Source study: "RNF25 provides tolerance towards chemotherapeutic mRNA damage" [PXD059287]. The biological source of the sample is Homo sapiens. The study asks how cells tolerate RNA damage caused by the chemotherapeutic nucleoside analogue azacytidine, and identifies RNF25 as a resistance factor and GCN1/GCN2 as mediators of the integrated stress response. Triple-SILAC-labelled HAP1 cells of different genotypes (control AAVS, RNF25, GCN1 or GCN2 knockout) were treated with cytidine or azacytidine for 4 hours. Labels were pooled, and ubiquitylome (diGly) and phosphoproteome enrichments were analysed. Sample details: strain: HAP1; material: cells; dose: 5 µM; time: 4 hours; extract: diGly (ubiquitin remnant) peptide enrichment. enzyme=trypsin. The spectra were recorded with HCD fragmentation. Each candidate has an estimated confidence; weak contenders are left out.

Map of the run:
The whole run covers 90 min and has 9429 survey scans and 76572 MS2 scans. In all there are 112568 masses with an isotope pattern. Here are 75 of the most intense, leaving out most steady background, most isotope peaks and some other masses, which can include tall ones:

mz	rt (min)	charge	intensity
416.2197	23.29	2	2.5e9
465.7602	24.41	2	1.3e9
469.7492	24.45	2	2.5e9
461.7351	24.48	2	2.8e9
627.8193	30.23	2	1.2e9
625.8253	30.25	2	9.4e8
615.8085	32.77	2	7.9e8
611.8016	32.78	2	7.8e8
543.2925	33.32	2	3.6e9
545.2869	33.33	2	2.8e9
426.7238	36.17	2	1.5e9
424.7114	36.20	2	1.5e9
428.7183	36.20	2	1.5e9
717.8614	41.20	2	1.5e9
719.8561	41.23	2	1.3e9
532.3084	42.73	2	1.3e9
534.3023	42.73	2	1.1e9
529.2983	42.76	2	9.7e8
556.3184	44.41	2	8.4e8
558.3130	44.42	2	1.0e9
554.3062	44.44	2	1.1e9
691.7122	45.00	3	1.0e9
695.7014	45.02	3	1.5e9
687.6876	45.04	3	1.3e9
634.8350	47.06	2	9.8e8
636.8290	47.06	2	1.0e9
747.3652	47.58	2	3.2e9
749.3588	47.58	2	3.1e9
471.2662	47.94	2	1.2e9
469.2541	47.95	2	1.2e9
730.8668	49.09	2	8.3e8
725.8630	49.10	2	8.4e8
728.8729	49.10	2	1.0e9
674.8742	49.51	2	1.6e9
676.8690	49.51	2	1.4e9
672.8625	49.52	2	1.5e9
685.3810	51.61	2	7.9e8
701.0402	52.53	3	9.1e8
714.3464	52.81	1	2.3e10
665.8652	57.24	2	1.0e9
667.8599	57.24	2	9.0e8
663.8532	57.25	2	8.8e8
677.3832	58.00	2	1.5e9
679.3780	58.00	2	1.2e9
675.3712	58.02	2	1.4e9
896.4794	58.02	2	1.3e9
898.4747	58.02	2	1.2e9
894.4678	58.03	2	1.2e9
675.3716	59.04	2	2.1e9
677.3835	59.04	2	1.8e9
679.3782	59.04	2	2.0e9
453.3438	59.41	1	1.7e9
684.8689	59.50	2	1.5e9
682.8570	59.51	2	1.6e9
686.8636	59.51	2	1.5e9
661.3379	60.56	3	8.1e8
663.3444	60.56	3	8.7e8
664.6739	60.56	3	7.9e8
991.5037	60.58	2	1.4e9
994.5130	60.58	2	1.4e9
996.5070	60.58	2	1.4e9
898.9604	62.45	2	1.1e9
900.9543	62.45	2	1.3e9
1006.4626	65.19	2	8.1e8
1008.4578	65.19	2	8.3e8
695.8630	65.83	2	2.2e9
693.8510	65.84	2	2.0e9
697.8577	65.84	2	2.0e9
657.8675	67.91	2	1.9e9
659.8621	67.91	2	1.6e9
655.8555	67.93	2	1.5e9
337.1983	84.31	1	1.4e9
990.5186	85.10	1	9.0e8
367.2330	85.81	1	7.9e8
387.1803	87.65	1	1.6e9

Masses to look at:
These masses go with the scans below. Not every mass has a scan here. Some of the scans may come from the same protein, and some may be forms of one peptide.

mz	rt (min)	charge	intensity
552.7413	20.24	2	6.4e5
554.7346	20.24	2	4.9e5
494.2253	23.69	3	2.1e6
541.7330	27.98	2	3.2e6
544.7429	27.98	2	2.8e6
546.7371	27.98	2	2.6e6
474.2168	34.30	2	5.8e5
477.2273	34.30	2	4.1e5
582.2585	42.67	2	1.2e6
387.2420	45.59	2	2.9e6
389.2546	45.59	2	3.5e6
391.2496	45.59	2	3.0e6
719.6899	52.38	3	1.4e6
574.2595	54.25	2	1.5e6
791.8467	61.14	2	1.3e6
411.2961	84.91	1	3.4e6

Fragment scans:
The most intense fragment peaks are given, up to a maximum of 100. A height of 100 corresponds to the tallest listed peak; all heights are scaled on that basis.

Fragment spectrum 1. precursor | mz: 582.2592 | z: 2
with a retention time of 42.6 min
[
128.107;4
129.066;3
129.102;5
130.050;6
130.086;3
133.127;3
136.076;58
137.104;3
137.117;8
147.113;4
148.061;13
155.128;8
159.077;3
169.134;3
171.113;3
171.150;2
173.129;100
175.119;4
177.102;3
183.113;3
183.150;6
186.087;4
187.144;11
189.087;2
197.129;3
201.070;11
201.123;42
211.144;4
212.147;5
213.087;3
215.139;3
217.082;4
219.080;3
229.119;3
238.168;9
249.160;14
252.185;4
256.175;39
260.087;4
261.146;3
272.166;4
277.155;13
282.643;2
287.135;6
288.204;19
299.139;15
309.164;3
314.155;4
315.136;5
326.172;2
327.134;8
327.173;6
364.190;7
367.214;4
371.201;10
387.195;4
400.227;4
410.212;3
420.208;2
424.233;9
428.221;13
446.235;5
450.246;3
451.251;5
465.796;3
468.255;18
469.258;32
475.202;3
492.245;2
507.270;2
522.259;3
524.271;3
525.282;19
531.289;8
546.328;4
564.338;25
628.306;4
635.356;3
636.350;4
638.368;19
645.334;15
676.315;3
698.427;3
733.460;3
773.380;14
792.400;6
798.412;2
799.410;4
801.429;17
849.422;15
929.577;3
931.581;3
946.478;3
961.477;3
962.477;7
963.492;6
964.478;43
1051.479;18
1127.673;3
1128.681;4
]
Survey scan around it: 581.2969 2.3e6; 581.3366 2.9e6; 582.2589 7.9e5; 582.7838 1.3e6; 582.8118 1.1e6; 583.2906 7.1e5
Interpretation: TVAM[+15.9949]QQC[+125.0477]IE - 0.90
Source protein: Methionyl-tRNA formyltransferase, mitochondrial (MTFMT, Q96DP5)
Peak assignments: 130.050 -> y1-H2O; 148.061 -> y1; 173.129 -> a2; 183.113 -> b2-H2O; 201.123 -> b2; 261.146 -> y2; 272.166 -> b3

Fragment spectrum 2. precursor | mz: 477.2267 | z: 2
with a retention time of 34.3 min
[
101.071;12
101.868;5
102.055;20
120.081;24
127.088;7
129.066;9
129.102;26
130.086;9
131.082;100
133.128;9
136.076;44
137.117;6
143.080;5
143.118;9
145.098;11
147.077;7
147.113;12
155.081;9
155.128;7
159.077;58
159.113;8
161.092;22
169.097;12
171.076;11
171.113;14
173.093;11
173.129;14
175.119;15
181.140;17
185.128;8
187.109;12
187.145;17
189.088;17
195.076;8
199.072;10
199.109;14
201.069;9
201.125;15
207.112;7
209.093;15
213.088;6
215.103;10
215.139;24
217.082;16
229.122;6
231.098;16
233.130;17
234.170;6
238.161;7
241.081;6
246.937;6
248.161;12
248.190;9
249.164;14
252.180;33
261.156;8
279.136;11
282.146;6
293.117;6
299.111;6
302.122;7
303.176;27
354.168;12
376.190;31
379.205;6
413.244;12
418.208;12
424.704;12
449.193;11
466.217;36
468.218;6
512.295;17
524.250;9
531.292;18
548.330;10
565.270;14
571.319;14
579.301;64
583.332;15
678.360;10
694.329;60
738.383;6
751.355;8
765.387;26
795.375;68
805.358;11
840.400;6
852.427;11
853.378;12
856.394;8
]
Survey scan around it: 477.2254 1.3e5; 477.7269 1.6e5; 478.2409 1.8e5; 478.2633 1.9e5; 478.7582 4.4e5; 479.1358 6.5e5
Interpretation: SATDLC[+125.0477]GR[+6.0201] - 0.90
Source protein: Mitochondrial tRNA methylthiotransferase CDK5RAP1 (CDK5RAP1, Q96SZ6)
Peak assignments: 131.082 -> a2; 159.077 -> b2; 181.140 -> y1; 238.161 -> y2; 424.704 -> y7-H2O(2+); 449.193 -> y3-NH3; 466.217 -> y3; 468.218 -> precursor-H2O(2+); 579.301 -> y4; 694.329 -> y5; 795.375 -> y6

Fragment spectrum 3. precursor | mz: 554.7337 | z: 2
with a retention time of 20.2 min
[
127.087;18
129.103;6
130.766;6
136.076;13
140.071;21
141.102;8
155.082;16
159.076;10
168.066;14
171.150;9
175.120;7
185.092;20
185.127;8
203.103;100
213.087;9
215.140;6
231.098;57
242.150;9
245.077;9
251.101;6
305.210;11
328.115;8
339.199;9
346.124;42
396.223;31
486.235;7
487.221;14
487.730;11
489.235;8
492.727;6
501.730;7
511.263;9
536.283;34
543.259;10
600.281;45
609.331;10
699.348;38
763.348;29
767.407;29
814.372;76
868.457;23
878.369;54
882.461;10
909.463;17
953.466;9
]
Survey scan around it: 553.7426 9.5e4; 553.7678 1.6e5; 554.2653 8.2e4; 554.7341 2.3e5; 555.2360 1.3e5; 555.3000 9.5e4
Interpretation: TEDYGM(ox)GPGR(+10) - 0.99
Source protein: Mediator of RNA polymerase II transcription subunit 12 (MED12, Q93074)
Peak assignments: 127.087 -> internal GP-CO; 136.076 -> imm(Y); 155.082 -> internal GP; 185.127 -> y1; 203.103 -> a2; 213.087 -> b2-H2O; 231.098 -> b2; 242.150 -> y2; 245.077 -> internal ED; 328.115 -> b3-H2O; 339.199 -> y3; 346.124 -> b3; 396.223 -> y4; 536.283 -> y6-CH4SO; 543.259 -> y5; 600.281 -> y6; 699.348 -> y7-CH4SO; 763.348 -> y7; 814.372 -> y8-CH4SO; 878.369 -> y8

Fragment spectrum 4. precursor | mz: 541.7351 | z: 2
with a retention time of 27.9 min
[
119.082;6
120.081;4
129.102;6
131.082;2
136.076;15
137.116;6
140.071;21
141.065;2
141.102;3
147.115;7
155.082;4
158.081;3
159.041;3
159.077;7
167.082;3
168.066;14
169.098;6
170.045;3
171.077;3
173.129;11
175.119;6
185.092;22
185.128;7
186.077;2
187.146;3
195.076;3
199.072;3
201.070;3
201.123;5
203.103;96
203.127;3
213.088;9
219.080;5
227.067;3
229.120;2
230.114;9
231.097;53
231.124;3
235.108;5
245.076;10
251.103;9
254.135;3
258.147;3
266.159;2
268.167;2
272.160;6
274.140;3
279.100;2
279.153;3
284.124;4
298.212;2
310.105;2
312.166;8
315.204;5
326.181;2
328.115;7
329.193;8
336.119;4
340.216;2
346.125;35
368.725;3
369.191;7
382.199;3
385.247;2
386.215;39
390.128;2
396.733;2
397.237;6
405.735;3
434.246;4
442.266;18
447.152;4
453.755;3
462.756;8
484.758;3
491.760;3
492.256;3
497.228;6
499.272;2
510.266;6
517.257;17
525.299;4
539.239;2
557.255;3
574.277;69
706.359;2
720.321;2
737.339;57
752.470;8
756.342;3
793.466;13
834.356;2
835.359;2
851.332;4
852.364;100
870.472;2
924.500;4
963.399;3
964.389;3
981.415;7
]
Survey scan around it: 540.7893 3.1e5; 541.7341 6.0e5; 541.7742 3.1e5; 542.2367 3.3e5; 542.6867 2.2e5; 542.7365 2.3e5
Against scan 3, this peptide measures about 26.00 Da lighter. Recurring here: scan 3's b2 and b3. Shifted by that mass: scan 3's y5 to 517.257, y6 to 574.277, y7 to 737.339, y8 to 852.364.
Interpretation: TEDYGMGPGR - 0.99
Source protein: Mediator of RNA polymerase II transcription subunit 12 (MED12, Q93074)
Peak assignments: 136.076 -> imm(Y); 155.082 -> internal GP; 175.119 -> y1; 203.103 -> a2; 213.088 -> b2-H2O; 227.067 -> internal ED-H2O; 231.097 -> b2; 245.076 -> internal ED; 251.103 -> internal DY-CO; 279.100 -> internal DY; 312.166 -> y3-NH3; 328.115 -> b3-H2O; 329.193 -> y3; 336.119 -> internal DYG; 346.125 -> b3; 369.191 -> y4-NH3; 386.215 -> y4; 517.257 -> y5; 557.255 -> y6-NH3; 574.277 -> y6; 720.321 -> y7-NH3; 737.339 -> y7; 834.356 -> y8-H2O; 851.332 -> b8; 852.364 -> y8; 963.399 -> y9-H2O; 964.389 -> y9-NH3; 981.415 -> y9

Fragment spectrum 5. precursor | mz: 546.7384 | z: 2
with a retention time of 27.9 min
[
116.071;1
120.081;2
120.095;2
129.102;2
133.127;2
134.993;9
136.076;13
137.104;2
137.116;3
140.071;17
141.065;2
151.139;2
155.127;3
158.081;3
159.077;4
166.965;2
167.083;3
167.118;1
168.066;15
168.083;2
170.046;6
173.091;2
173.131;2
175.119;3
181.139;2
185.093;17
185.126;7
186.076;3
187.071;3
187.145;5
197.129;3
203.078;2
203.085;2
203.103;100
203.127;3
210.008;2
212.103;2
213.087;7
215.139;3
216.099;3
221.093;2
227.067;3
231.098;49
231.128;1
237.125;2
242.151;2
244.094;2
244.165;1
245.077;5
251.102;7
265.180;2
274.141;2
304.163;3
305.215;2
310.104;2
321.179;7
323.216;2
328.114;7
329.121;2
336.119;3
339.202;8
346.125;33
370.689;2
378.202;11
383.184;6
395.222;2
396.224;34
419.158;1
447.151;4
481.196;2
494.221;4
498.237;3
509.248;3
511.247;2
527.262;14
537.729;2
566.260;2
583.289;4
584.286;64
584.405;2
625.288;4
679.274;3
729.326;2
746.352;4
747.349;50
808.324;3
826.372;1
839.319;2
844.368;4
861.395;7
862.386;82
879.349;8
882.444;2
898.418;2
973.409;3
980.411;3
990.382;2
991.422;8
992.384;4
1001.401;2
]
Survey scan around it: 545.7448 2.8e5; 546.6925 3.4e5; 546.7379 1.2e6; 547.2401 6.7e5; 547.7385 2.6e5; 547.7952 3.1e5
Against scan 4, the neutral mass is about 10.01 Da heavier. Recurring here: scan 4's b2 and b3. Shifted by that mass: scan 4's y1 to 185.126, y3 to 339.202, y4 to 396.224, y5 to 527.262, y6 to 584.286.
Interpretation: TEDYGMGPGR(+10) - 0.99
Source protein: Mediator of RNA polymerase II transcription subunit 12 (MED12, Q93074)
Peak assignments: 136.076 -> imm(Y); 167.118 -> y1-H2O; 185.126 -> y1; 203.103 -> a2; 212.103 -> internal GPG; 213.087 -> b2-H2O; 221.093 -> internal YG; 227.067 -> internal ED-H2O; 231.098 -> b2; 242.151 -> y2; 245.077 -> internal ED; 328.114 -> b3-H2O; 336.119 -> internal DYG; 339.202 -> y3; 346.125 -> b3; 396.224 -> y4; 527.262 -> y5; 537.729 -> precursor-H2O(2+); 584.286 -> y6; 747.349 -> y7; 844.368 -> y8-H2O; 973.409 -> y9-H2O; 991.422 -> y9

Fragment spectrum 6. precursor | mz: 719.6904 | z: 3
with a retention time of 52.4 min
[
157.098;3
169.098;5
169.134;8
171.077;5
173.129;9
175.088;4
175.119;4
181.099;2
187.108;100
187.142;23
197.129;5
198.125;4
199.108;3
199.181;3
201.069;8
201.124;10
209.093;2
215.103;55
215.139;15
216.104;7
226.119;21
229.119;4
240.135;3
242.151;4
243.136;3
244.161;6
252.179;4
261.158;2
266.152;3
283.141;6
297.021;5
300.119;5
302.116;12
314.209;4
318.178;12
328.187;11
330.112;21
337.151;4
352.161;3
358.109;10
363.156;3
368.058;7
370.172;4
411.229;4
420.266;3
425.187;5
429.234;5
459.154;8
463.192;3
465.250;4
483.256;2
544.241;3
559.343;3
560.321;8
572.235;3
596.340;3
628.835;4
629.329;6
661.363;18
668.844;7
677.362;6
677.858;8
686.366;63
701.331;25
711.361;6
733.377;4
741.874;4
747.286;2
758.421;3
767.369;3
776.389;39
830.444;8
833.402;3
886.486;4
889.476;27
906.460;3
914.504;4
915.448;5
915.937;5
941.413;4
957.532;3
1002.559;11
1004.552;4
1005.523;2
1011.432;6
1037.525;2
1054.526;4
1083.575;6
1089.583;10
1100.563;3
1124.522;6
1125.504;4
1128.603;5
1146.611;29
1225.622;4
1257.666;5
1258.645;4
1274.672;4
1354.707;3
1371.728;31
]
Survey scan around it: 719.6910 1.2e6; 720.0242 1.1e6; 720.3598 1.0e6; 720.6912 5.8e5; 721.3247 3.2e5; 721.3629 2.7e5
Interpretation: DVITC[+125.0477]EPQGSLIDTK[+114.0429]GNK - 0.90
Source protein: Mediator of RNA polymerase II transcription subunit 12 (MED12, Q93074)
Peak assignments: 173.129 -> internal SL-CO; 187.108 -> a2; 187.142 -> internal IT-CO; 197.129 -> internal IT-H2O; 198.125 -> internal PQ-CO; 201.124 -> internal SL; 215.103 -> b2; 215.139 -> internal IT; 216.104 -> b2 iso1; 226.119 -> internal PQ; 229.119 -> internal ID; 261.158 -> y2; 283.141 -> internal PQG; 302.116 -> internal TC[+125.0477]-CO; 314.209 -> internal VIT; 318.178 -> y3; 328.187 -> b3; 330.112 -> internal TC[+125.0477]; 358.109 -> internal C[+125.0477]E; 370.172 -> internal PQGS; 411.229 -> b4-H2O; 429.234 -> b4; 459.154 -> internal TC[+125.0477]E; 483.256 -> internal PQGSL; 560.321 -> y4; 572.235 -> internal ITC[+125.0477]E; 596.340 -> internal PQGSLI; 628.835 -> y11-H2O(2+); 629.329 -> y11-NH3(2+); 661.363 -> y5; 677.362 -> y12-H2O(2+); 677.858 -> y12-NH3(2+); 686.366 -> y12(2+); 776.389 -> y6; 889.476 -> y7; 915.448 -> y15(2+); 1002.559 -> y8; 1089.583 -> y9; 1128.603 -> y10-H2O; 1146.611 -> y10; 1274.672 -> y11; 1354.707 -> y12-NH3; 1371.728 -> y12

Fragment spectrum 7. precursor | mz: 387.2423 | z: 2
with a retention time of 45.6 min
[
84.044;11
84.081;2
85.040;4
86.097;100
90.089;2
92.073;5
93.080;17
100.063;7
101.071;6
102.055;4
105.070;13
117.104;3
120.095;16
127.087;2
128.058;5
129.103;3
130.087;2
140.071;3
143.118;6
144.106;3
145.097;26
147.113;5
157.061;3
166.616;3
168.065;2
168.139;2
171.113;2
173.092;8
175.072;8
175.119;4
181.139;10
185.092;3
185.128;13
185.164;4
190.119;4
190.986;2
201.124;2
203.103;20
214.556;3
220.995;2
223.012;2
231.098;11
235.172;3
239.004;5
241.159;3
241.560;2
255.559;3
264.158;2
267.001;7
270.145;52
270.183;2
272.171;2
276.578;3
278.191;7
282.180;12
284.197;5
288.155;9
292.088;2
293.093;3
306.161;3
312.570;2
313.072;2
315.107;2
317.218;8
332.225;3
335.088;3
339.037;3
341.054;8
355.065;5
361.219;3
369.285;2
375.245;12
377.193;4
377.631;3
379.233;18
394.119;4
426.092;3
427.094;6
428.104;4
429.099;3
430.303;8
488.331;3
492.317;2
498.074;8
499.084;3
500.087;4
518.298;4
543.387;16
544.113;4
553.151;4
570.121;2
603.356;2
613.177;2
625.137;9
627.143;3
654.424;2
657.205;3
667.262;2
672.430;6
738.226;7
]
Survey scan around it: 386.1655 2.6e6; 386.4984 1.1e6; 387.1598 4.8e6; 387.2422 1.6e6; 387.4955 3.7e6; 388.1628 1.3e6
Interpretation: TELLGLK - 0.98
Source protein: Ubiquinol-cytochrome c reductase complex assembly factor 6 (UQCC6, Q69YU5)
Peak assignments: 84.044 -> imm(E-H2O); 84.081 -> imm(K-NH3); 86.097 -> imm(L/I); 102.055 -> imm(E); 129.103 -> y1-H2O; 130.087 -> y1-NH3; 147.113 -> y1; 203.103 -> a2; 231.098 -> b2; 284.197 -> internal LLG; 317.218 -> y3; 430.303 -> y4; 543.387 -> y5; 654.424 -> y6-H2O; 672.430 -> y6

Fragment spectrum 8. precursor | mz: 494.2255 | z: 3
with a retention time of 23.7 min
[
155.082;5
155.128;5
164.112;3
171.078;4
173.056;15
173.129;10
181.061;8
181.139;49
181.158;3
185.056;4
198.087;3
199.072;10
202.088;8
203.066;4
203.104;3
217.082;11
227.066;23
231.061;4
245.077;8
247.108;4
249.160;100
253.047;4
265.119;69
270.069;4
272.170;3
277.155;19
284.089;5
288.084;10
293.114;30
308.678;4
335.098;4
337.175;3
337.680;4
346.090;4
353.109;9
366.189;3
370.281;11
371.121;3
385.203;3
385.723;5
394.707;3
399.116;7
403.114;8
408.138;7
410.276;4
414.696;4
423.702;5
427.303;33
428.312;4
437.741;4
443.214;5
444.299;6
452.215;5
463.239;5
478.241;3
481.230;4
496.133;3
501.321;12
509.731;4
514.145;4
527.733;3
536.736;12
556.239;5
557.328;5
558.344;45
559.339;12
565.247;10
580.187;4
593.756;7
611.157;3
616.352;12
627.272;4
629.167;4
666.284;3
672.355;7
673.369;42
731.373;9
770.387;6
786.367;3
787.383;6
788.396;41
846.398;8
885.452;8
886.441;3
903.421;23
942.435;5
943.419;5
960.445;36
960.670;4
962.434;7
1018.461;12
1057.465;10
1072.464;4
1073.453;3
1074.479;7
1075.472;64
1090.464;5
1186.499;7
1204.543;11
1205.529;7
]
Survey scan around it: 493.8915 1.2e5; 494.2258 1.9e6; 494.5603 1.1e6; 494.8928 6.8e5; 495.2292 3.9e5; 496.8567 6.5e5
Interpretation: no peptide assigned

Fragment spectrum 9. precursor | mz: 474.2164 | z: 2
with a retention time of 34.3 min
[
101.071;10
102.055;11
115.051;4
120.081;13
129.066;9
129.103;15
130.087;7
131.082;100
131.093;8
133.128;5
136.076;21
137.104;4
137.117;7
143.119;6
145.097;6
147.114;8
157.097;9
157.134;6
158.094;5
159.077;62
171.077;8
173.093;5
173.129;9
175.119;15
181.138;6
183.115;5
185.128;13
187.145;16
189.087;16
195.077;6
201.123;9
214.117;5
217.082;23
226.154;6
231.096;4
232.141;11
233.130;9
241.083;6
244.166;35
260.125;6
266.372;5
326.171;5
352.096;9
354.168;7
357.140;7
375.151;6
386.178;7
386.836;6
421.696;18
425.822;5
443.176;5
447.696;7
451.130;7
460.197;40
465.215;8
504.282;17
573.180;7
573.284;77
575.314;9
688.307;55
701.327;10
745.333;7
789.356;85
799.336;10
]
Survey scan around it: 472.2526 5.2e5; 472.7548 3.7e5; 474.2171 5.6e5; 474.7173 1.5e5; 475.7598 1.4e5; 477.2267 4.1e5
Against scan 2, the neutral mass is about 6.02 Da lighter. Recurring here: scan 2's b2. Shifted by that mass: scan 2's y1 to 175.119, y2 to 232.141, y3 to 460.197, y4 to 573.284, y5 to 688.307.
Interpretation: SATDLC[+125.0477]GR - 0.90
Source protein: Mitochondrial tRNA methylthiotransferase CDK5RAP1 (CDK5RAP1, Q96SZ6)
Peak assignments: 131.082 -> a2; 145.097 -> internal AT-CO; 158.094 -> y1-NH3; 159.077 -> b2; 173.093 -> internal AT; 175.119 -> y1; 189.087 -> internal TD-CO; 217.082 -> internal TD; 232.141 -> y2; 260.125 -> b3; 357.140 -> b4-H2O; 375.151 -> b4; 386.178 -> y6-H2O(2+); 421.696 -> y7-H2O(2+); 460.197 -> y3; 465.215 -> precursor-H2O(2+); 573.284 -> y4; 688.307 -> y5; 789.356 -> y6

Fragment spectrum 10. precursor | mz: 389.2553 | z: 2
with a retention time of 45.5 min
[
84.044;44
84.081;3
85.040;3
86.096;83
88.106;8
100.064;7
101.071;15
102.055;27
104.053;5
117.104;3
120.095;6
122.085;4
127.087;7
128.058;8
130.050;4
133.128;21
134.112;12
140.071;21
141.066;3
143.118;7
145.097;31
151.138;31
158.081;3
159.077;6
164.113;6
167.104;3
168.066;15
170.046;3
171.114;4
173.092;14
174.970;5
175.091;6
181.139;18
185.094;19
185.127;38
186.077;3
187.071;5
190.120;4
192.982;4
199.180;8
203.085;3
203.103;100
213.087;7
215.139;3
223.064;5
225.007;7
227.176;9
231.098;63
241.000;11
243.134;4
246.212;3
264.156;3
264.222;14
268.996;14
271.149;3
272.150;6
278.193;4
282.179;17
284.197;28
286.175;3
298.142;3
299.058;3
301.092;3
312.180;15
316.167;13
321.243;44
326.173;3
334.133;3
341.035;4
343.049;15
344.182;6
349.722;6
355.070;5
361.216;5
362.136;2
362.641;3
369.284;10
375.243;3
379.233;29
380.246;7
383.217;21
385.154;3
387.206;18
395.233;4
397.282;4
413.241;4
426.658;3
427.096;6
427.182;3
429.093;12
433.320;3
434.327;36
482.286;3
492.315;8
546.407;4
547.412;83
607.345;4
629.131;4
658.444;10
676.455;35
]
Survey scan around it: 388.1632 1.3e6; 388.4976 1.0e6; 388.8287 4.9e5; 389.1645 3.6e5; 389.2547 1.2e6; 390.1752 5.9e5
Relative to scan 7, the neutral mass is about 4.03 Da heavier. Shared peaks include scan 7's b2. Shifted by that mass: scan 7's y1 to 151.138, y3 to 321.243, y4 to 434.327, y5 to 547.412, y6 to 676.455.
Interpretation: TELLGLK(+4) - 0.99
Source protein: Ubiquinol-cytochrome c reductase complex assembly factor 6 (UQCC6, Q69YU5)
Peak assignments: 84.044 -> imm(E-H2O); 86.096 -> imm(L/I); 102.055 -> imm(E); 133.128 -> y1-H2O; 134.112 -> y1-NH3; 143.118 -> internal LG-CO; 151.138 -> y1; 171.114 -> internal LG; 199.180 -> internal LL-CO; 203.103 -> a2; 213.087 -> b2-H2O; 215.139 -> internal EL-CO; 227.176 -> internal LL; 231.098 -> b2; 243.134 -> internal EL; 246.212 -> y2-H2O; 264.222 -> y2; 284.197 -> internal LLG; 321.243 -> y3; 326.173 -> b3-H2O; 344.182 -> b3; 380.246 -> precursor-H2O(2+); 397.282 -> internal LLGL; 413.241 -> internal ELLG; 434.327 -> y4; 547.412 -> y5; 658.444 -> y6-H2O; 676.455 -> y6

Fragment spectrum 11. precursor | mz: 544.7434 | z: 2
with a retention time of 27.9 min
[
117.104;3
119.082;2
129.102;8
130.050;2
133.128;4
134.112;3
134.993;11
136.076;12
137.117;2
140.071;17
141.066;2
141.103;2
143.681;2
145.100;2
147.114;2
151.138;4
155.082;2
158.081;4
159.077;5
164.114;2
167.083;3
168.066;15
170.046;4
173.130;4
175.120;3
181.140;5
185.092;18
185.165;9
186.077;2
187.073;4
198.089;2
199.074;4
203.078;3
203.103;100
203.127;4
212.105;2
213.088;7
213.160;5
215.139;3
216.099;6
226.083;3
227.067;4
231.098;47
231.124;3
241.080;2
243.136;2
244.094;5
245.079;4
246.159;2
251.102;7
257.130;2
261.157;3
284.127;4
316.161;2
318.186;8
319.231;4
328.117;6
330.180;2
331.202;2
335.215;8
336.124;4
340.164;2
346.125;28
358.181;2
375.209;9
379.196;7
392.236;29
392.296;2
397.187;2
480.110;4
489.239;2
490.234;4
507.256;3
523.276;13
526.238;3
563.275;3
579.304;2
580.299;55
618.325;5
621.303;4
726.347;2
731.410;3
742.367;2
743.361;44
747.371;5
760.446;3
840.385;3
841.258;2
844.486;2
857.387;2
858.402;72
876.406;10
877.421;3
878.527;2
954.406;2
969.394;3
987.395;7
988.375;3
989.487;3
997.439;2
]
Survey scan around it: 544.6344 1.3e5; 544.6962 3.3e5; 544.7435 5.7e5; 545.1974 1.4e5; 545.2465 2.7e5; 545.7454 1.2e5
Relative to scan 4, this peptide measures about 6.02 Da heavier. The peaks in common include scan 4's b2 and b3. Shifted by that mass: that scan's y1 to 181.140, y3 to 335.215, y4 to 392.236, y5 to 523.276, y6 to 580.299.
Interpretation: TEDYGMGPGR(+6) - 0.99
Source protein: Mediator of RNA polymerase II transcription subunit 12 (MED12, Q93074)
Peak assignments: 136.076 -> imm(Y); 155.082 -> internal GP; 164.114 -> y1-NH3; 181.140 -> y1; 203.103 -> a2; 212.105 -> internal GPG; 213.088 -> b2-H2O; 227.067 -> internal ED-H2O; 231.098 -> b2; 245.079 -> internal ED; 318.186 -> y3-NH3; 328.117 -> b3-H2O; 335.215 -> y3; 346.125 -> b3; 375.209 -> y4-NH3; 392.236 -> y4; 523.276 -> y5; 563.275 -> y6-NH3; 580.299 -> y6; 743.361 -> y7; 840.385 -> y8-H2O

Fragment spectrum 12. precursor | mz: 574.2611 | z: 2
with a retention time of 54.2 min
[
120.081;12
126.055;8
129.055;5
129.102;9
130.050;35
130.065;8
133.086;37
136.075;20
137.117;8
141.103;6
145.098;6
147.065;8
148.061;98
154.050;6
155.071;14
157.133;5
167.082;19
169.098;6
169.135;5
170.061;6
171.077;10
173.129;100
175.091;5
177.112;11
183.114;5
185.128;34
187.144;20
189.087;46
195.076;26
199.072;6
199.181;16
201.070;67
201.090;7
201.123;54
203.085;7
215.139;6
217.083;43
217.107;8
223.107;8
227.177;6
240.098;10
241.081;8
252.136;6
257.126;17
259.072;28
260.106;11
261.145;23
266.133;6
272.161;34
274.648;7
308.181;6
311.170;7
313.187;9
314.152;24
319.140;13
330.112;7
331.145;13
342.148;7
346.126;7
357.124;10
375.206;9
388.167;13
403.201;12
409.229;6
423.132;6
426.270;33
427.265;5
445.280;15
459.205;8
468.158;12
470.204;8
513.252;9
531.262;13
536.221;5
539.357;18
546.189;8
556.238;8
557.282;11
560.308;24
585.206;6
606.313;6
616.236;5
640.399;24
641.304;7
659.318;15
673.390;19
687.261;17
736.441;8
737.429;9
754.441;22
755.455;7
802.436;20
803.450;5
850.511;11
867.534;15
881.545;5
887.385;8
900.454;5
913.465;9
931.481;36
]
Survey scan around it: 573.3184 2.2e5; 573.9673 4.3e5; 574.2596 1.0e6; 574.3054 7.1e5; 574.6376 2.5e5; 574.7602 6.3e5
Relative to scan 1, this peptide measures about 16.00 Da lighter. Recurring here: scan 1's b2, b3, y1 and y2.
Interpretation: TVAMQQC[+125.0477]IE - 0.90
Source protein: Methionyl-tRNA formyltransferase, mitochondrial (MTFMT, Q96DP5)
Peak assignments: 130.050 -> y1-H2O; 148.061 -> y1; 173.129 -> a2; 183.114 -> b2-H2O; 201.123 -> b2; 261.145 -> y2; 272.161 -> b3; 331.145 -> internal AMQ; 375.206 -> a4; 388.167 -> internal MQQ; 403.201 -> b4; 459.205 -> internal AMQQ; 470.204 -> internal QC[+125.0477]I; 513.252 -> b5-H2O; 531.262 -> b5; 641.304 -> b6-H2O; 659.318 -> b6; 887.385 -> b7

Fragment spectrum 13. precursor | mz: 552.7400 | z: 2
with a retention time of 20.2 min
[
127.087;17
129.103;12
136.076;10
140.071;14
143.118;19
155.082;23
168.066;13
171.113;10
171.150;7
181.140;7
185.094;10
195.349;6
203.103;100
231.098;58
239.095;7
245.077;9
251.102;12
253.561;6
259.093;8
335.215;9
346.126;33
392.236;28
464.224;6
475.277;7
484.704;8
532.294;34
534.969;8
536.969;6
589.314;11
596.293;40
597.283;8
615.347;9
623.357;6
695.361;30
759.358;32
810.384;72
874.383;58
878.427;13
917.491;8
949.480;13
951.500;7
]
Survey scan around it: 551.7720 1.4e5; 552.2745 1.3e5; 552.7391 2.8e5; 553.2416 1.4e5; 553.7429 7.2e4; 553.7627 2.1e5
Relative to scan 11, the neutral mass is about 15.99 Da heavier. Recurring here: scan 11's b2, b3, y1, y3 and y4. Shifted by that mass: that scan's y6 to 596.293, y7 to 759.358.
Interpretation: TEDYGM(ox)GPGR(+6) - 0.99
Source protein: Mediator of RNA polymerase II transcription subunit 12 (MED12, Q93074)
Peak assignments: 127.087 -> internal GP-CO; 136.076 -> imm(Y); 155.082 -> internal GP; 181.140 -> y1; 203.103 -> a2; 231.098 -> b2; 245.077 -> internal ED; 335.215 -> y3; 346.126 -> b3; 392.236 -> y4; 532.294 -> y6-CH4SO; 596.293 -> y6; 695.361 -> y7-CH4SO; 759.358 -> y7; 810.384 -> y8-CH4SO; 874.383 -> y8

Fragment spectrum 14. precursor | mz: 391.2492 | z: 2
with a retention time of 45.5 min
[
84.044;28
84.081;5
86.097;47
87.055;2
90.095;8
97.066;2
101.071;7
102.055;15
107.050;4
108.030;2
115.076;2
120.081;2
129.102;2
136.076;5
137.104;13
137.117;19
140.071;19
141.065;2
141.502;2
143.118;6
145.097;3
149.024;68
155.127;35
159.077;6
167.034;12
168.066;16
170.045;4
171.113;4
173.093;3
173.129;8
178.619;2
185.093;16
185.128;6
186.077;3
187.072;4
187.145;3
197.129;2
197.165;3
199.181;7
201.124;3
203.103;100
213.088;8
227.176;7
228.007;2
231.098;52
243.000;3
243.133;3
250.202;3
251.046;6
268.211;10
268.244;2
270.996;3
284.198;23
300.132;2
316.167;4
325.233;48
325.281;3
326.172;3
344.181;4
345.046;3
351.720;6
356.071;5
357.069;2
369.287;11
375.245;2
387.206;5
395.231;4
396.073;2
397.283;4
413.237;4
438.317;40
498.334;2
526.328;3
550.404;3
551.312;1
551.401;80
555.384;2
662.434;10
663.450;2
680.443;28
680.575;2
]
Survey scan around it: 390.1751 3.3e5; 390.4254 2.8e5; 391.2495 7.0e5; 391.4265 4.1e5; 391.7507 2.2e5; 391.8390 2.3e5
Relative to scan 7, this peptide measures about 8.01 Da heavier. The peaks in common include that scan's b2. Shifted by that mass: that scan's y1 to 155.127, y3 to 325.233, y4 to 438.317, y5 to 551.401, y6 to 680.443.
Interpretation: TELLGLK(+8) - 0.99
Source protein: Ubiquinol-cytochrome c reductase complex assembly factor 6 (UQCC6, Q69YU5)
Peak assignments: 84.044 -> imm(E-H2O); 86.097 -> imm(L/I); 102.055 -> imm(E); 137.117 -> y1-H2O; 143.118 -> internal LG-CO; 155.127 -> y1; 171.113 -> internal LG; 199.181 -> internal LL-CO; 203.103 -> a2; 213.088 -> b2-H2O; 227.176 -> internal LL; 231.098 -> b2; 243.133 -> internal EL; 250.202 -> y2-H2O; 268.211 -> y2; 284.198 -> internal LLG; 325.233 -> y3; 326.172 -> b3-H2O; 344.181 -> b3; 397.283 -> internal LLGL; 413.237 -> internal ELLG; 438.317 -> y4; 551.401 -> y5; 662.434 -> y6-H2O; 680.443 -> y6

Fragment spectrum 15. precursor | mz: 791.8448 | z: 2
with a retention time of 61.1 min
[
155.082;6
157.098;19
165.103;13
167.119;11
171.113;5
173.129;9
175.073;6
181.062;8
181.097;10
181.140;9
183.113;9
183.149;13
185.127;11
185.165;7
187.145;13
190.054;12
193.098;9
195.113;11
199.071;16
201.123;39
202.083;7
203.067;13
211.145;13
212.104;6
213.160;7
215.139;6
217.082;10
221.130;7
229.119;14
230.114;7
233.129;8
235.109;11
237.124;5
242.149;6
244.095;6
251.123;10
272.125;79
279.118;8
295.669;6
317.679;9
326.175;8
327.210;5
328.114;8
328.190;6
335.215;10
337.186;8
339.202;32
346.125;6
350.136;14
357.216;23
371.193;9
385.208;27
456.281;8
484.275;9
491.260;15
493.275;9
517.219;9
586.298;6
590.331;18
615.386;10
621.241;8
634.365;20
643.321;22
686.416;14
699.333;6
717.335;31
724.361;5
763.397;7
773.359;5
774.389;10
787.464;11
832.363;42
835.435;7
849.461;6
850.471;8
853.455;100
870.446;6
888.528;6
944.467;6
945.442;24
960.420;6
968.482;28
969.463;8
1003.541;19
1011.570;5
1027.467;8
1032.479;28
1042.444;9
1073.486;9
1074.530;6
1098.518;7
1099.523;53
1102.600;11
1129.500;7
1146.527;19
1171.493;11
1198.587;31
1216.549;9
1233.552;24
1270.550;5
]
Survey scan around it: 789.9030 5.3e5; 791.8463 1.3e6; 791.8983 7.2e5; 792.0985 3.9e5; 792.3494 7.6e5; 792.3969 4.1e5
Interpretation: SDFSNSLDSLC[+125.0477]NR - 0.90
Source protein: Mediator of RNA polymerase II transcription subunit 12 (MED12, Q93074)
Peak assignments: 175.073 -> a2; 203.067 -> b2; 350.136 -> b3; 517.219 -> y3; 717.335 -> y5; 832.363 -> y6; 945.442 -> y7; 1032.479 -> y8; 1129.500 -> y9-NH3; 1146.527 -> y9; 1233.552 -> y10

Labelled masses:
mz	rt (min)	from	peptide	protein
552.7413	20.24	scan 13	TEDYGM(ox)GPGR(+6)	MED12
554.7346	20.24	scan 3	TEDYGM(ox)GPGR(+10)	MED12
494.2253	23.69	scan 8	unknown	-
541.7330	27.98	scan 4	TEDYGMGPGR	MED12
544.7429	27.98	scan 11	TEDYGMGPGR(+6)	MED12
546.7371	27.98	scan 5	TEDYGMGPGR(+10)	MED12
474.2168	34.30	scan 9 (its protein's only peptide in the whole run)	SATDLC[+125.0477]GR	CDK5RAP1 (rests on one peptide)
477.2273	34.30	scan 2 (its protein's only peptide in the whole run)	SATDLC[+125.0477]GR[+6.0201]	CDK5RAP1 (rests on one peptide)
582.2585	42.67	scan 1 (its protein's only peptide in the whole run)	TVAM[+15.9949]QQC[+125.0477]IE	MTFMT (rests on one peptide)
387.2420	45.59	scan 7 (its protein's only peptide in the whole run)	TELLGLK	UQCC6 (rests on one peptide)
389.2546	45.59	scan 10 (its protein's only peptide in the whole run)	TELLGLK(+4)	UQCC6 (rests on one peptide)
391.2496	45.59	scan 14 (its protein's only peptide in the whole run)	TELLGLK(+8)	UQCC6 (rests on one peptide)
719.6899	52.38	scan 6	DVITC[+125.0477]EPQGSLIDTK[+114.0429]GNK	MED12
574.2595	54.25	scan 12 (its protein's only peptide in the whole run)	TVAMQQC[+125.0477]IE	MTFMT (rests on one peptide)
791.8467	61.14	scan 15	SDFSNSLDSLC[+125.0477]NR	MED12
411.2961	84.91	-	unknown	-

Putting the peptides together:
- Scans 3, 4, 5, 6, 11, 13 and 15: 3 peptides of Mediator of RNA polymerase II transcription subunit 12 (MED12, Q93074). These scans cover residues 471-483, 1647-1664 and 1799-1808 of its 2177 residues.